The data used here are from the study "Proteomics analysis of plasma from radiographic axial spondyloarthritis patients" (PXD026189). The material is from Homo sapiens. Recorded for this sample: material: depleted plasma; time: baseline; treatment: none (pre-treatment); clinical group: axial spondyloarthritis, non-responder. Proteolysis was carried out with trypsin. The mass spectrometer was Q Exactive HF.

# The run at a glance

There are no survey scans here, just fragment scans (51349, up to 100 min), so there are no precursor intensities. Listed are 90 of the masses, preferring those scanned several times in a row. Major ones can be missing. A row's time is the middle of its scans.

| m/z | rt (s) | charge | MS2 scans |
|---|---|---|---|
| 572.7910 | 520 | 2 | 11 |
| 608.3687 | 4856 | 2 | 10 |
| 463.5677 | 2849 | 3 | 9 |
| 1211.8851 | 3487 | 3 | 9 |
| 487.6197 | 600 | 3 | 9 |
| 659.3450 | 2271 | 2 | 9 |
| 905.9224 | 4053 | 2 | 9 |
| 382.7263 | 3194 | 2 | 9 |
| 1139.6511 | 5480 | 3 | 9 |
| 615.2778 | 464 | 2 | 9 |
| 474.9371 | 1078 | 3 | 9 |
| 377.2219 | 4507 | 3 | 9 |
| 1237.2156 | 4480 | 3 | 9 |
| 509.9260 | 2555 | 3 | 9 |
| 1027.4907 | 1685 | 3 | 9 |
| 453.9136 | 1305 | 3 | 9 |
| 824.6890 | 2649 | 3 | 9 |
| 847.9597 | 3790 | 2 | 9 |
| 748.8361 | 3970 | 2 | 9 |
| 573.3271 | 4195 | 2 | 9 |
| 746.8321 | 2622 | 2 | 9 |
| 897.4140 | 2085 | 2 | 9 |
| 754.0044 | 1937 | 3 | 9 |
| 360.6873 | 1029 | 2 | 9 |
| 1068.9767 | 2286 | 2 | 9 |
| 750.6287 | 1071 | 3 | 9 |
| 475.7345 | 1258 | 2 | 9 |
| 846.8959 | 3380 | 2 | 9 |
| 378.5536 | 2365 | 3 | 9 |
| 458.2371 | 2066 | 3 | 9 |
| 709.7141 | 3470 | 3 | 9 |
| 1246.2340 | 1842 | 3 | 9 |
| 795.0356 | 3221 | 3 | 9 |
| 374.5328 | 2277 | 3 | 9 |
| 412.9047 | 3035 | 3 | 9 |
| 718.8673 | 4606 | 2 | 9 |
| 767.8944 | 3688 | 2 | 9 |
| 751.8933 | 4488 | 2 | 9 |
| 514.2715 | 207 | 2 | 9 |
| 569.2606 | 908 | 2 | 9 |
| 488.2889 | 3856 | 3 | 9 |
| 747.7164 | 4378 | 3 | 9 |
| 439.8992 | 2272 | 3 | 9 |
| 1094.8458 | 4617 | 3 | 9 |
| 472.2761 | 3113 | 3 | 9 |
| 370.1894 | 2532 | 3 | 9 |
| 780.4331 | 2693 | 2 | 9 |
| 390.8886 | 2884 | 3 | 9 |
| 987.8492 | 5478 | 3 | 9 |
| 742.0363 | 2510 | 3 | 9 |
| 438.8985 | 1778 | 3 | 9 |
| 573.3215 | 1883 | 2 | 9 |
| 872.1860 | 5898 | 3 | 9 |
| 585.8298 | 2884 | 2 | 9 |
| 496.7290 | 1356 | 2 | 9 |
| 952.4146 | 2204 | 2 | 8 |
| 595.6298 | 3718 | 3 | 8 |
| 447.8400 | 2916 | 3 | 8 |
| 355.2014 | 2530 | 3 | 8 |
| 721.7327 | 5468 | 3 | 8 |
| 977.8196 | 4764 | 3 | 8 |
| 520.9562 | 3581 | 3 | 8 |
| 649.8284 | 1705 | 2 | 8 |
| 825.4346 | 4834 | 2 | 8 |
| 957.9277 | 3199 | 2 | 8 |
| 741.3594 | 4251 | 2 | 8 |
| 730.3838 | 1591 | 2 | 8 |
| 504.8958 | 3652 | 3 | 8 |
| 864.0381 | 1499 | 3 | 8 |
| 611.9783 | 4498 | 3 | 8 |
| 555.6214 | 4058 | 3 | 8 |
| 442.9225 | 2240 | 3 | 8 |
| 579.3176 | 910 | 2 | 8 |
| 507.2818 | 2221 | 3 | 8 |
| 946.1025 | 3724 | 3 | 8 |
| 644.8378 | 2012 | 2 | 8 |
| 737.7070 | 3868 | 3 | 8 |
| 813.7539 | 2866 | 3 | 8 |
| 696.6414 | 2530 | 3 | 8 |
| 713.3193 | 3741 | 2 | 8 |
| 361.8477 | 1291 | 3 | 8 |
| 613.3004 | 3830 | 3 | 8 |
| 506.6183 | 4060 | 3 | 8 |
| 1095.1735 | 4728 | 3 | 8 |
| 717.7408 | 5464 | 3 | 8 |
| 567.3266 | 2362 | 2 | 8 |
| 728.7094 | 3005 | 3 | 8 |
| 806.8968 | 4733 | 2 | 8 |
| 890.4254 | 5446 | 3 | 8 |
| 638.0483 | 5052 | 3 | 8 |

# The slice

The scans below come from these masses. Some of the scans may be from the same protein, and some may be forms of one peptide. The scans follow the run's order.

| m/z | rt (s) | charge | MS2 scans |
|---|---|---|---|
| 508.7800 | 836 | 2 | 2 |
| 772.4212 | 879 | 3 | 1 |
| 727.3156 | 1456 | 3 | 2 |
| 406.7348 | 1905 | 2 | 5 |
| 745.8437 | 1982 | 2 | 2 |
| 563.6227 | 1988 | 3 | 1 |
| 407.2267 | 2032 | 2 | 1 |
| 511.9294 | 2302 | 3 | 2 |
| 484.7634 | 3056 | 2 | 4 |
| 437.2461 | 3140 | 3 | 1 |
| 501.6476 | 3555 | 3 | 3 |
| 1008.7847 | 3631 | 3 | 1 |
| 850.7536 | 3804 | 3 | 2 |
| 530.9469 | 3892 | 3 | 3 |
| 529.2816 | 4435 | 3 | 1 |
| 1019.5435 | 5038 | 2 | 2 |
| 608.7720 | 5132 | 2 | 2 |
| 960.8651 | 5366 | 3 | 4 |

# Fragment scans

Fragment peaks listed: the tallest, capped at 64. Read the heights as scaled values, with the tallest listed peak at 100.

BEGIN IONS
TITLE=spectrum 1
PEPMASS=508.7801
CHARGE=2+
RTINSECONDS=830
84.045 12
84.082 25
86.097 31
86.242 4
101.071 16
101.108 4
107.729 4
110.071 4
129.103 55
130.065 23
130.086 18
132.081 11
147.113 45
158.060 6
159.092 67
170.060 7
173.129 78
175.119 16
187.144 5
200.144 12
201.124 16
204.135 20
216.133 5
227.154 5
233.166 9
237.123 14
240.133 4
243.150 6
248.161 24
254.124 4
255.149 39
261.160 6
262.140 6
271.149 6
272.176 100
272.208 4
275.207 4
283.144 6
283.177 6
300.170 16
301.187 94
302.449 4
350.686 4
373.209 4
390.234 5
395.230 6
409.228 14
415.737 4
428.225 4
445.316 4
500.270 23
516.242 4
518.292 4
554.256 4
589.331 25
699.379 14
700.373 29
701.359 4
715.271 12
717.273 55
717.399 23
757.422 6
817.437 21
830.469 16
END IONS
Candidate: WLQAQKDK 0.99
Protein: Leucine-rich alpha-2-glycoprotein (LRG1, P02750)
Marked peaks: 147.113 y1, 262.140 y2, 390.234 y3, 518.292 y4, 589.331 y5, 830.469 y7, 415.737 y7(2+), 300.170 b2, 428.225 b3, 129.103 y1-H2O, 130.086 y1-NH3, 373.209 y3-NH3, 699.379 y6-H2O, 350.686 y6-NH3(2+), 272.176 a2, 500.270 prec-NH3(2+), 84.045 imm(Q-NH3), 84.082 imm(K-NH3), 86.097 imm(L/I), 101.071 imm(Q), 101.108 imm(K), 159.092 imm(W)

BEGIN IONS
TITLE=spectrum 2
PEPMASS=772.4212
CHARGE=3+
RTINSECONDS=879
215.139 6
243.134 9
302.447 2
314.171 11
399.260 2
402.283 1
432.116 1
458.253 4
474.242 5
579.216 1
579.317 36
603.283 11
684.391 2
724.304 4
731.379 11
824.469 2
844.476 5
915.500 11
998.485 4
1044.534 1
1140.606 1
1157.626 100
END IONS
Candidate: no confident match

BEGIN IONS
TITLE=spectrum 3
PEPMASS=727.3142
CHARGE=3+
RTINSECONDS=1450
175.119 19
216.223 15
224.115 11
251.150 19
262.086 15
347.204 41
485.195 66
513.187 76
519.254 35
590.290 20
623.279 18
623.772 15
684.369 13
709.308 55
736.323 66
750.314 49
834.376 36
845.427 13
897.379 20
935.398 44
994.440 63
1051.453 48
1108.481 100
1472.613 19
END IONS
Candidate: TC[Carbamidomethyl]NHPVPQ[Deamidated]HGGPFC[Carbamidomethyl]AGDATR 0.95
Protein: Properdin (CFP, P27918)
Marked peaks: 175.119 y1, 347.204 y3, 519.254 y5, 590.290 y6, 750.314 y7, 897.379 y8, 994.440 y9, 1051.453 y10, 1108.481 y11, 623.279 y12(2+), 736.323 y14(2+), 834.376 y16(2+), 262.086 b2, 513.187 b4, 709.308 b6, 935.398 b8, 485.195 a4

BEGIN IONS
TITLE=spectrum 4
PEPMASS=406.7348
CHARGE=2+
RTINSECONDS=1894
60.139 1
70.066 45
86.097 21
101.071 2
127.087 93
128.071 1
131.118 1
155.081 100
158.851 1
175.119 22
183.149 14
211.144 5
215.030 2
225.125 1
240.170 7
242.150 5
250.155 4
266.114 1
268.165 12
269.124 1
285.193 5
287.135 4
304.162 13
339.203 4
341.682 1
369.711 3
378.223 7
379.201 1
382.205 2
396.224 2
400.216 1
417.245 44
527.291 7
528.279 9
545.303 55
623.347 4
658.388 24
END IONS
Candidate: GPLQLER 0.99
Protein: Leucine-rich alpha-2-glycoprotein (LRG1, P02750)
Marked peaks: 175.119 y1, 304.162 y2, 417.245 y3, 545.303 y4, 658.388 y5, 378.223 y6(2+), 155.081 b2, 268.165 b3, 396.224 b4, 287.135 y2-NH3, 400.216 y3-NH3, 527.291 y4-H2O, 528.279 y4-NH3, 369.711 y6-NH3(2+), 250.155 b3-H2O, 379.201 b4-NH3, 127.087 a2, 240.170 a3, 183.149 internal PL-CO, 211.144 internal PL, 242.150 internal LQ, 339.203 internal PLQ, 70.066 imm(P), 86.097 imm(L/I), 101.071 imm(Q)

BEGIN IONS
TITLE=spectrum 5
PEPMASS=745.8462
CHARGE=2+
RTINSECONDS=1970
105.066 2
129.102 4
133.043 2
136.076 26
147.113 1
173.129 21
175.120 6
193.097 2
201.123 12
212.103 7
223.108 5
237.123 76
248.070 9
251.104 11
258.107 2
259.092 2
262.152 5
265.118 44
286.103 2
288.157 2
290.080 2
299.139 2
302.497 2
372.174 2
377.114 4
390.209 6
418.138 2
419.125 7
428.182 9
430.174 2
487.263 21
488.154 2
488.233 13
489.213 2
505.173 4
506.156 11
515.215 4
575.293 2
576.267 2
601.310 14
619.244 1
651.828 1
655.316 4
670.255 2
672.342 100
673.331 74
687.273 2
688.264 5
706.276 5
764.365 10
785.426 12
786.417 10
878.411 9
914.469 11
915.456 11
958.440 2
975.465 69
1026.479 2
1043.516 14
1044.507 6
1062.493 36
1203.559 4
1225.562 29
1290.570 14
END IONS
Candidate: SISC[Carbamidomethyl]Q[Deamidated]EIPGQQSR 0.90
Protein: Properdin (CFP, P27918)
Marked peaks: 175.120 y1, 262.152 y2, 390.209 y3, 575.293 y5, 672.342 y6, 785.426 y7, 914.469 y8, 1043.516 y9, 1203.559 y10, 1290.570 y11, 201.123 b2, 288.157 b3, 706.276 b6, 655.316 y6-NH3, 1026.479 y9-NH3, 430.174 b4-H2O, 688.264 b6-H2O, 173.129 a2, 377.114 internal SC[Carbamidomethyl]Q[Deamidated], 419.125 internal C[Carbamidomethyl]Q[Deamidated]E, 506.156 internal SC[Carbamidomethyl]Q[Deamidated]E, 133.043 imm(C(cam))

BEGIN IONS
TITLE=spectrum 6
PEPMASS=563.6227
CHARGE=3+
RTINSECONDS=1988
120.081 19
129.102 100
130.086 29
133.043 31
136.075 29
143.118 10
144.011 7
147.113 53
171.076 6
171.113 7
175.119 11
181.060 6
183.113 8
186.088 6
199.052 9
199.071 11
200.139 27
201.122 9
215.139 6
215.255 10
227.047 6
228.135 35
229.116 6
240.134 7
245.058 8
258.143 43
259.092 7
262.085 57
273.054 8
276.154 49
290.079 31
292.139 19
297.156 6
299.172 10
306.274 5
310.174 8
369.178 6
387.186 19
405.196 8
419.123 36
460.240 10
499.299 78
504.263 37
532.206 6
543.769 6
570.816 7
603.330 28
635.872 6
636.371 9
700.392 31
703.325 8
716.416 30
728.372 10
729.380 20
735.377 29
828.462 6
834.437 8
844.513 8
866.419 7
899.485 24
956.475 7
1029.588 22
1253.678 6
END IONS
Candidate: C[Carbamidomethyl]EELQGQKLVVEEK 0.99
Protein: Properdin (CFP, P27918)
Marked peaks: 147.113 y1, 276.154 y2, 405.196 y3, 504.263 y4, 603.330 y5, 716.416 y6, 844.513 y7, 1029.588 y9, 635.872 y11(2+), 700.392 y12(2+), 290.079 b2, 419.123 b3, 532.206 b4, 543.769 b9(2+), 129.102 y1-H2O, 130.086 y1-NH3, 258.143 y2-H2O, 387.186 y3-H2O, 570.816 y10-NH3(2+), 133.043 a1, 262.085 a2, 186.088 internal QG, 201.122 internal VE-CO, 229.116 internal VE, 259.092 internal EE, 299.172 internal LQG, 636.371 y11(2+) isotope

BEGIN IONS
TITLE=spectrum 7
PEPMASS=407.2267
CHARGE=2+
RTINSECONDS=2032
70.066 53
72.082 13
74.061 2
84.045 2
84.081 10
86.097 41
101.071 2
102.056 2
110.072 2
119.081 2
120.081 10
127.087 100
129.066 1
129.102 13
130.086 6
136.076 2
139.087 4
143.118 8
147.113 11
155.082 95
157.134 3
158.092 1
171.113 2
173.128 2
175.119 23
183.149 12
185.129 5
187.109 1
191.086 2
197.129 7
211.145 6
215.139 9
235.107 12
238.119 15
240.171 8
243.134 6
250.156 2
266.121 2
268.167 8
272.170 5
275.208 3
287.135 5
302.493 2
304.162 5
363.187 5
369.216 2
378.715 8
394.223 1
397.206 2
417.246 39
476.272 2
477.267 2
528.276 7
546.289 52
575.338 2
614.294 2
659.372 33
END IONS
Compared with scan 4, this peptide measures about 0.98 Da heavier. Shared peaks include that scan's b2, b3, y1, y2 and y3. Shifted by that mass, divided by the ion's charge: scan 4's b4 to 397.206, y4 to 546.289, y5 to 659.372, y6(2+) to 378.715.
Candidate: GPLQ[Deamidated]LER 0.99
Protein: Leucine-rich alpha-2-glycoprotein (LRG1, P02750)
Marked peaks: 175.119 y1, 304.162 y2, 417.246 y3, 546.289 y4, 659.372 y5, 378.715 y6(2+), 155.082 b2, 268.167 b3, 397.206 b4, 158.092 y1-NH3, 287.135 y2-NH3, 528.276 y4-H2O, 250.156 b3-H2O, 127.087 a2, 240.171 a3, 369.216 a4, 183.149 internal PL-CO, 211.145 internal PL, 215.139 internal LQ[Deamidated]-CO, 243.134 internal LQ[Deamidated], 70.066 imm(P), 84.045 imm(E-H2O), 86.097 imm(L/I), 102.056 imm(E)

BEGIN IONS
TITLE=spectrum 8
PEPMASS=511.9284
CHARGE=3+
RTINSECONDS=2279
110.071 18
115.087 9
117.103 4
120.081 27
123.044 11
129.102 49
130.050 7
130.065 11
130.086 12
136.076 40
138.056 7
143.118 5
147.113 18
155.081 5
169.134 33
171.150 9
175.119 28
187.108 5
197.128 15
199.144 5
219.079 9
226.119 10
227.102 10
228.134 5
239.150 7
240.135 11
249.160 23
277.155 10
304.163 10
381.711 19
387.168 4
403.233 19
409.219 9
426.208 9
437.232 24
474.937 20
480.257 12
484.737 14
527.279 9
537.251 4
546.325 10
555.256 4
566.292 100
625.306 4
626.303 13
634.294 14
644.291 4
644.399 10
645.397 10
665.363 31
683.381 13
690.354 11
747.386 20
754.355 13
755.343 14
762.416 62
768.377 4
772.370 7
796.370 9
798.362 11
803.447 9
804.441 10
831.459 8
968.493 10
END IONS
Candidate: QKWEAEPVYVQ[Deamidated]R 0.99
Protein: Zinc-alpha-2-glycoprotein (AZGP1, P25311)
Marked peaks: 175.119 y1, 304.163 y2, 403.233 y3, 566.292 y4, 665.363 y5, 762.416 y6, 381.711 y6(2+), 772.370 b6, 968.493 b8, 484.737 b8(2+), 437.232 y7-H2O(2+), 239.150 b2-H2O, 240.135 b2-NH3, 120.081 b2-H2O(2+), 426.208 b3-NH3, 555.256 b4-NH3, 625.306 b5-H2O, 626.303 b5-NH3, 754.355 b6-H2O, 755.343 b6-NH3, 169.134 internal PV-CO, 197.128 internal PV, 227.102 internal EP, 387.168 internal WEA, 136.076 imm(Y)

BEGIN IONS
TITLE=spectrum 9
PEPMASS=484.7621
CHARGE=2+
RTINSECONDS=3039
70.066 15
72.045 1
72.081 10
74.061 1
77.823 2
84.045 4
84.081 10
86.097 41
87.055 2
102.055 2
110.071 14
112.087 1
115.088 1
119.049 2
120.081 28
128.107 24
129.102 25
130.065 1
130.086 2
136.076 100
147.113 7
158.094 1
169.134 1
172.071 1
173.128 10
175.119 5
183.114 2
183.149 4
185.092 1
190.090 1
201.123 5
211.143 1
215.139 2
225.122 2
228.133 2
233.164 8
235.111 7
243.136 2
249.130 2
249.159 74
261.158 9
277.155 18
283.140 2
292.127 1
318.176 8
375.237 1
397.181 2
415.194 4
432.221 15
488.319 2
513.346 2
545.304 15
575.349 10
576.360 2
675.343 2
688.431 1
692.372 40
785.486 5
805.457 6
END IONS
Candidate: YLFLNGNK 0.99
Protein: Leucine-rich alpha-2-glycoprotein (LRG1, P02750)
Marked peaks: 147.113 y1, 261.158 y2, 318.176 y3, 432.221 y4, 545.304 y5, 692.372 y6, 805.457 y7, 277.155 b2, 129.102 y1-H2O, 130.086 y1-NH3, 415.194 y4-NH3, 675.343 y6-NH3, 249.159 a2, 172.071 internal NG, 228.133 internal LN, 84.081 imm(K-NH3), 86.097 imm(L/I), 87.055 imm(N), 120.081 imm(F), 136.076 imm(Y)

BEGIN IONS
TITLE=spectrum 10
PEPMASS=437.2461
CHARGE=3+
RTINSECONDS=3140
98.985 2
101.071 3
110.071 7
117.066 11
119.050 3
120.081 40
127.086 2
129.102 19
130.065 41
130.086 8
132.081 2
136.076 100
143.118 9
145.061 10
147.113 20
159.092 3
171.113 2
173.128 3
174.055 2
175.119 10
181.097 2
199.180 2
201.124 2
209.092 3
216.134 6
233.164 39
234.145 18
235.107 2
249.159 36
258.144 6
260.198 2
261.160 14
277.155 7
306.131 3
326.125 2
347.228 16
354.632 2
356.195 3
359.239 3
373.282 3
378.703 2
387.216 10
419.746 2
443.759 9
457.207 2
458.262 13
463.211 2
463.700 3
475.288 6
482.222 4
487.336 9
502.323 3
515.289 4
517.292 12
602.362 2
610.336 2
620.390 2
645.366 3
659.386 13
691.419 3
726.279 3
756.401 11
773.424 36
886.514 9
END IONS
Compared with scan 9, this peptide measures about 341.21 Da heavier. The peaks in common include that scan's b2. Moved by the same mass: scan 9's y2 to 602.362 (y5 here), y3 to 659.386 (y6 here), y4 to 773.424 (y7 here), y5 to 886.514 (y8 here).
Candidate: YLFLNGN[Deamidated]KLAR 0.99
Protein: Leucine-rich alpha-2-glycoprotein (LRG1, P02750)
Marked peaks: 175.119 y1, 359.239 y3, 487.336 y4, 602.362 y5, 659.386 y6, 773.424 y7, 387.216 y7(2+), 886.514 y8, 443.759 y8(2+), 517.292 y9(2+), 277.155 b2, 756.401 y7-NH3, 378.703 y7-NH3(2+), 249.159 a2, 233.164 internal LF-CO, 261.160 internal LF, 120.081 imm(F), 136.076 imm(Y)

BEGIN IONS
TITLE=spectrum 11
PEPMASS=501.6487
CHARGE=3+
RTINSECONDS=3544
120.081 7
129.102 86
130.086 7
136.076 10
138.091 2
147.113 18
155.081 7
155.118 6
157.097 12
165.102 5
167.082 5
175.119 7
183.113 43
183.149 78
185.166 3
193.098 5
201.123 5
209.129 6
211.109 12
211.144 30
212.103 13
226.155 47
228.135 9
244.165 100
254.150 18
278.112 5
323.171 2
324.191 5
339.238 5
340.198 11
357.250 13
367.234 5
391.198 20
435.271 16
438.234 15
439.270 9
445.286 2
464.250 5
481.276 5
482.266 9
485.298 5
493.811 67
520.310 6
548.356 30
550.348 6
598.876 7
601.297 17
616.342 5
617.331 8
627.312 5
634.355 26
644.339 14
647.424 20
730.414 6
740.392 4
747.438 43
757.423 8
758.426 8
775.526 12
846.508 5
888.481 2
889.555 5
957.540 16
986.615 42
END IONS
Candidate: unknown

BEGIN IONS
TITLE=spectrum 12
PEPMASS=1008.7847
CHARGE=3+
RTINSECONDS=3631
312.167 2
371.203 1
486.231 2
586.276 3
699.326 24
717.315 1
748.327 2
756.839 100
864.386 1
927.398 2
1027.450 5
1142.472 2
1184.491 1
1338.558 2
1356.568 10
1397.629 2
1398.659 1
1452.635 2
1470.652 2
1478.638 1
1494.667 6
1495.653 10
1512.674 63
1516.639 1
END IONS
Candidate: SC[Carbamidomethyl]YRPRTSILC[Carbamidomethyl]C[Carbamidomethyl]PC[Carbamidomethyl]QTTC[Carbamidomethyl]SGSLGFR 0.20 or EEEM[Oxidation]ADTSYGTVKAENIIMM[Oxidation]ETAQTSL 0.10 or EEEM[Oxidation]ADTSYGTVKAENIIM[Oxidation]METAQTSL 0.10 or other 0.60
Marked peaks (first sequence): 1470.652 y13, 1356.568 y12-NH3, 1452.635 y13-H2O, 1142.472 b18-H2O(2+), 1512.674 prec(2+)

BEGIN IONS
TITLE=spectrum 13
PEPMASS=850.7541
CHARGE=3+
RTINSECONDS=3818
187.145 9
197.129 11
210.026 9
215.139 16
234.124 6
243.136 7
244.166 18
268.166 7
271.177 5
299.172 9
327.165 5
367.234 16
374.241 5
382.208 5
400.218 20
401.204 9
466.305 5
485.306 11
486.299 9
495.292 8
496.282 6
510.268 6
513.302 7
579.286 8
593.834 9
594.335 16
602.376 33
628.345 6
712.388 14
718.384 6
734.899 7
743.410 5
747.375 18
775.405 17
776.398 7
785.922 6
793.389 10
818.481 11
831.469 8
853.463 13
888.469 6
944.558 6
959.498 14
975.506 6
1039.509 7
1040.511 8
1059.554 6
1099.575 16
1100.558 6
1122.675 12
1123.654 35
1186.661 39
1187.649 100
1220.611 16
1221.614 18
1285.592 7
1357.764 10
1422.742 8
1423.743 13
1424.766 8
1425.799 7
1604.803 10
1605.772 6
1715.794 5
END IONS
Candidate: QGHFIVWEGAPGARM[Oxidation]PWKGHN[Deamidated]R isolated at M+2 0.25 or QGHFIVWEGAPGARM[Oxidation]PWKGHNR isolated at M+3 0.05 or Q[Deamidated]GHFIVWEGAPGARM[Oxidation]PWKGHNR isolated at M+2 0.05 or other 0.65
Protein: Obscurin (OBSCN, Q5VST9), if the peptide is right
Marked peaks (first sequence): 776.398 y14(2+)

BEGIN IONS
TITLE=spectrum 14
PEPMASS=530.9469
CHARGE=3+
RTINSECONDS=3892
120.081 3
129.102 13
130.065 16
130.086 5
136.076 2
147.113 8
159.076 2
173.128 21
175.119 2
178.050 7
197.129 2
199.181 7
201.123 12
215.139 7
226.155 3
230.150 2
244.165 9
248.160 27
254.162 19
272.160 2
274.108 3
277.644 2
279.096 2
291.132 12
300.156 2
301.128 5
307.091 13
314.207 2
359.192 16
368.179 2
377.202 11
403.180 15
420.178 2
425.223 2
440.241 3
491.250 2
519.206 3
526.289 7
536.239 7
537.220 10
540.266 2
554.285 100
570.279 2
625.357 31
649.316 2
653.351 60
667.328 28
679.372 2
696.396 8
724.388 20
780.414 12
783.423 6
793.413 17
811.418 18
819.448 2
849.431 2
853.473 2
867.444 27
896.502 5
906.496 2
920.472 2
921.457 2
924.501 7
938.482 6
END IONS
Candidate: none found

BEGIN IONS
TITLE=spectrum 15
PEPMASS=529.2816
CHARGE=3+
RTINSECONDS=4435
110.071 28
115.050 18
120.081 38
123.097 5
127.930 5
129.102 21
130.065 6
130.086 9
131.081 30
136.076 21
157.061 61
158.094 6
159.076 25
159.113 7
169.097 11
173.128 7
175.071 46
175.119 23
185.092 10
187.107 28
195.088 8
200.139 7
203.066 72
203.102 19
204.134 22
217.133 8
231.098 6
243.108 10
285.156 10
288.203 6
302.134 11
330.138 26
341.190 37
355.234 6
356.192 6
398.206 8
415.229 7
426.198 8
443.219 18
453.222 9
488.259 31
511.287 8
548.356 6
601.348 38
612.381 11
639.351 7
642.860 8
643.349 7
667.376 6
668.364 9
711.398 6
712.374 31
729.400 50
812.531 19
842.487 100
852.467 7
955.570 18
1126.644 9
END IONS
Candidate: SDVSAGNILQLFHGK 0.99
Protein: Heparin cofactor 2 (SERPIND1, P05546)
Marked peaks: 204.134 y2, 341.190 y3, 488.259 y4, 601.348 y5, 729.400 y6, 842.487 y7, 955.570 y8, 1126.644 y10, 642.860 y12(2+), 203.066 b2, 302.134 b3, 129.102 y1-H2O, 130.086 y1-NH3, 187.107 y2-NH3, 712.374 y6-NH3, 175.071 a2, 131.081 internal SA-CO, 159.076 internal SA, 195.088 internal HG, 243.108 internal AGN, 285.156 internal GNI, 330.138 internal SAGN, 355.234 internal ILQ, 356.192 internal AGNI, 110.071 imm(H), 120.081 imm(F)

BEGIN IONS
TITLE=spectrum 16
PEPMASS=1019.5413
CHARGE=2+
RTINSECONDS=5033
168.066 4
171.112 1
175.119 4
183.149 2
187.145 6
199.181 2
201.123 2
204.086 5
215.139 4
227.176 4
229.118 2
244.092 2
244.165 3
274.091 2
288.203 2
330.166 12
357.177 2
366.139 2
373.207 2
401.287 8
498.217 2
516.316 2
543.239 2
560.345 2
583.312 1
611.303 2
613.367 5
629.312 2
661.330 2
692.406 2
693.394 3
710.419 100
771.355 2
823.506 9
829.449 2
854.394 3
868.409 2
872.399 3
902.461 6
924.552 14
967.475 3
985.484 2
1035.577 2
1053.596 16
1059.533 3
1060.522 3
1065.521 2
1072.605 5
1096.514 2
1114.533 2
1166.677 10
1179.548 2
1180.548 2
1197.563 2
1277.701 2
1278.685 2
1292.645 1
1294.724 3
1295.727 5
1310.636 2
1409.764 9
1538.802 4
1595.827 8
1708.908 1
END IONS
Candidate: TLDLGENQ[Deamidated]LETLPPDLLR 0.90 or TLDLGEN[Deamidated]QLETLPPDLLR 0.10
Protein: Leucine-rich alpha-2-glycoprotein (LRG1, P02750)
Marked peaks (first sequence): 175.119 y1, 288.203 y2, 401.287 y3, 516.316 y4, 613.367 y5, 710.419 y6, 823.506 y7, 924.552 y8, 1053.596 y9, 1166.677 y10, 1295.727 y11, 1409.764 y12, 1538.802 y13, 1595.827 y14, 1708.908 y15, 215.139 b2, 330.166 b3, 629.312 b6, 872.399 b8, 985.484 b9, 1114.533 b10, 692.406 y6-H2O, 693.394 y6-NH3, 1035.577 y9-H2O, 1277.701 y11-H2O, 1278.685 y11-NH3, 611.303 b6-H2O, 854.394 b8-H2O, 967.475 b9-H2O, 1096.514 b10-H2O, 1197.563 b11-H2O, 1310.636 b12-H2O, 187.145 a2, 171.112 internal LG, 199.181 internal LL-CO, 201.123 internal LD-CO, 227.176 internal LL, 229.118 internal LD, 244.092 internal EN, 357.177 internal NQ[Deamidated]L

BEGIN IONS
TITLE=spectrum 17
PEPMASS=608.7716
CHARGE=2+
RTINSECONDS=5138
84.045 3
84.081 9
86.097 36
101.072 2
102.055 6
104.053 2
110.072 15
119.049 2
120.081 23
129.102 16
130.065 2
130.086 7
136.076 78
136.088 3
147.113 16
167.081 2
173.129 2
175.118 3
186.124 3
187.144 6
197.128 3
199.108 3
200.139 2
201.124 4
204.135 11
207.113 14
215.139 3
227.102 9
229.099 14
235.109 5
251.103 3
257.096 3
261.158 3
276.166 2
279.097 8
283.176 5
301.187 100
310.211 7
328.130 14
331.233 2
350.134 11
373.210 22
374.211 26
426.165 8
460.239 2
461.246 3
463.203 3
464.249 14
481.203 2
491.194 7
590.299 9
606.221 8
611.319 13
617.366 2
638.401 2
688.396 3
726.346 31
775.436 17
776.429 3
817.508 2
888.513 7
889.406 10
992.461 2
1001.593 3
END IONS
Candidate: C[Pyro-carbamidomethyl]LAYDFYPGK 0.75 or other 0.25
Protein: Zinc-alpha-2-glycoprotein (AZGP1, P25311), if the peptide is right
Marked peaks: 147.113 y1, 204.135 y2, 301.187 y3, 464.249 y4, 611.319 y5, 726.346 y6, 889.406 y7, 257.096 b2, 328.130 b3, 491.194 b4, 606.221 b5, 129.102 y1-H2O, 130.086 y1-NH3, 186.124 y2-H2O, 283.176 y3-H2O, 229.099 a2, 463.203 a4, 207.113 internal AY-CO, 235.109 internal AY, 251.103 internal YD-CO, 279.097 internal YD, 350.134 internal AYD, 426.165 internal YDF, 84.081 imm(K-NH3), 86.097 imm(L/I), 120.081 imm(F), 136.076 imm(Y)

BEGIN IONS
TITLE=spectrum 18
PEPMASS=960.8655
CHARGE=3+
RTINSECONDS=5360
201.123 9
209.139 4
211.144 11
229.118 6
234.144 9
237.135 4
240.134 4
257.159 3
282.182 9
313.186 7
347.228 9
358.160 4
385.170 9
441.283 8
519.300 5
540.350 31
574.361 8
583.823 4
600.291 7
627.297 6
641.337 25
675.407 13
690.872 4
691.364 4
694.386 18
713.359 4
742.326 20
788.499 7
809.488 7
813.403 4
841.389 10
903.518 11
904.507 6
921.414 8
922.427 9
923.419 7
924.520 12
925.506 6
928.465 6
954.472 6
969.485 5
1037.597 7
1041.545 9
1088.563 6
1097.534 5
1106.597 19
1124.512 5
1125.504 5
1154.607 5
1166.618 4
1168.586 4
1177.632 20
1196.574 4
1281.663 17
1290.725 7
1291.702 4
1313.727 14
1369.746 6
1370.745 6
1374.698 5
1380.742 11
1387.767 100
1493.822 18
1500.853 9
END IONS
Candidate: no peptide assigned

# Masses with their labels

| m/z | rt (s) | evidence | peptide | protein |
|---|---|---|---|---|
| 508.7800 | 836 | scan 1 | WLQAQKDK | LRG1 |
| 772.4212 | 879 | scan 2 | unassigned | - |
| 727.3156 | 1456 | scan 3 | TC[Carbamidomethyl]NHPVPQ[Deamidated]HGGPFC[Carbamidomethyl]AGDATR | CFP |
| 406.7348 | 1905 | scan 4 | GPLQLER | LRG1 |
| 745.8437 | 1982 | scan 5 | SISC[Carbamidomethyl]Q[Deamidated]EIPGQQSR | CFP |
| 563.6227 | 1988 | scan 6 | C[Carbamidomethyl]EELQGQKLVVEEK | CFP |
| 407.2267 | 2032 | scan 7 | GPLQ[Deamidated]LER | LRG1 |
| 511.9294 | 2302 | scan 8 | QKWEAEPVYVQ[Deamidated]R | AZGP1 |
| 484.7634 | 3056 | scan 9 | YLFLNGNK | LRG1 |
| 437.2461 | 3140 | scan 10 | YLFLNGN[Deamidated]KLAR | LRG1 |
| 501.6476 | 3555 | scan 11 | unassigned | - |
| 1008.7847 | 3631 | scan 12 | SC[Carbamidomethyl]YRPRTSILC[Carbamidomethyl]C[Carbamidomethyl]PC[Carbamidomethyl]QTTC[Carbamidomethyl]SGSLGFR (only a guess) | - |
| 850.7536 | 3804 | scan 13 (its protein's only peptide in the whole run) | QGHFIVWEGAPGARM[Oxidation]PWKGHN[Deamidated]R isolated at M+2 (only a guess) | OBSCN, if the peptide is right (rests on one peptide) |
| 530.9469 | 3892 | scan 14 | unassigned | - |
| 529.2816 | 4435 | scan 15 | SDVSAGNILQLFHGK | SERPIND1 |
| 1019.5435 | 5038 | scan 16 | TLDLGENQ[Deamidated]LETLPPDLLR (site uncertain) | LRG1 |
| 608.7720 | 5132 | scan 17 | C[Pyro-carbamidomethyl]LAYDFYPGK (uncertain) | AZGP1, if the peptide is right |
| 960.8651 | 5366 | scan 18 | unassigned | - |

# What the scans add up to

- Scans 1, 4, 7, 9, 10 and 16: 5 peptides of Leucine-rich alpha-2-glycoprotein (LRG1, P02750). These scans cover residues 192-216, 240-250 and 313-320 of its 347 residues.
- Scans 3, 5 and 6: 3 peptides of Properdin (CFP, P27918). These scans cover residues 283-302, 334-346 and 439-452 of its 469 residues.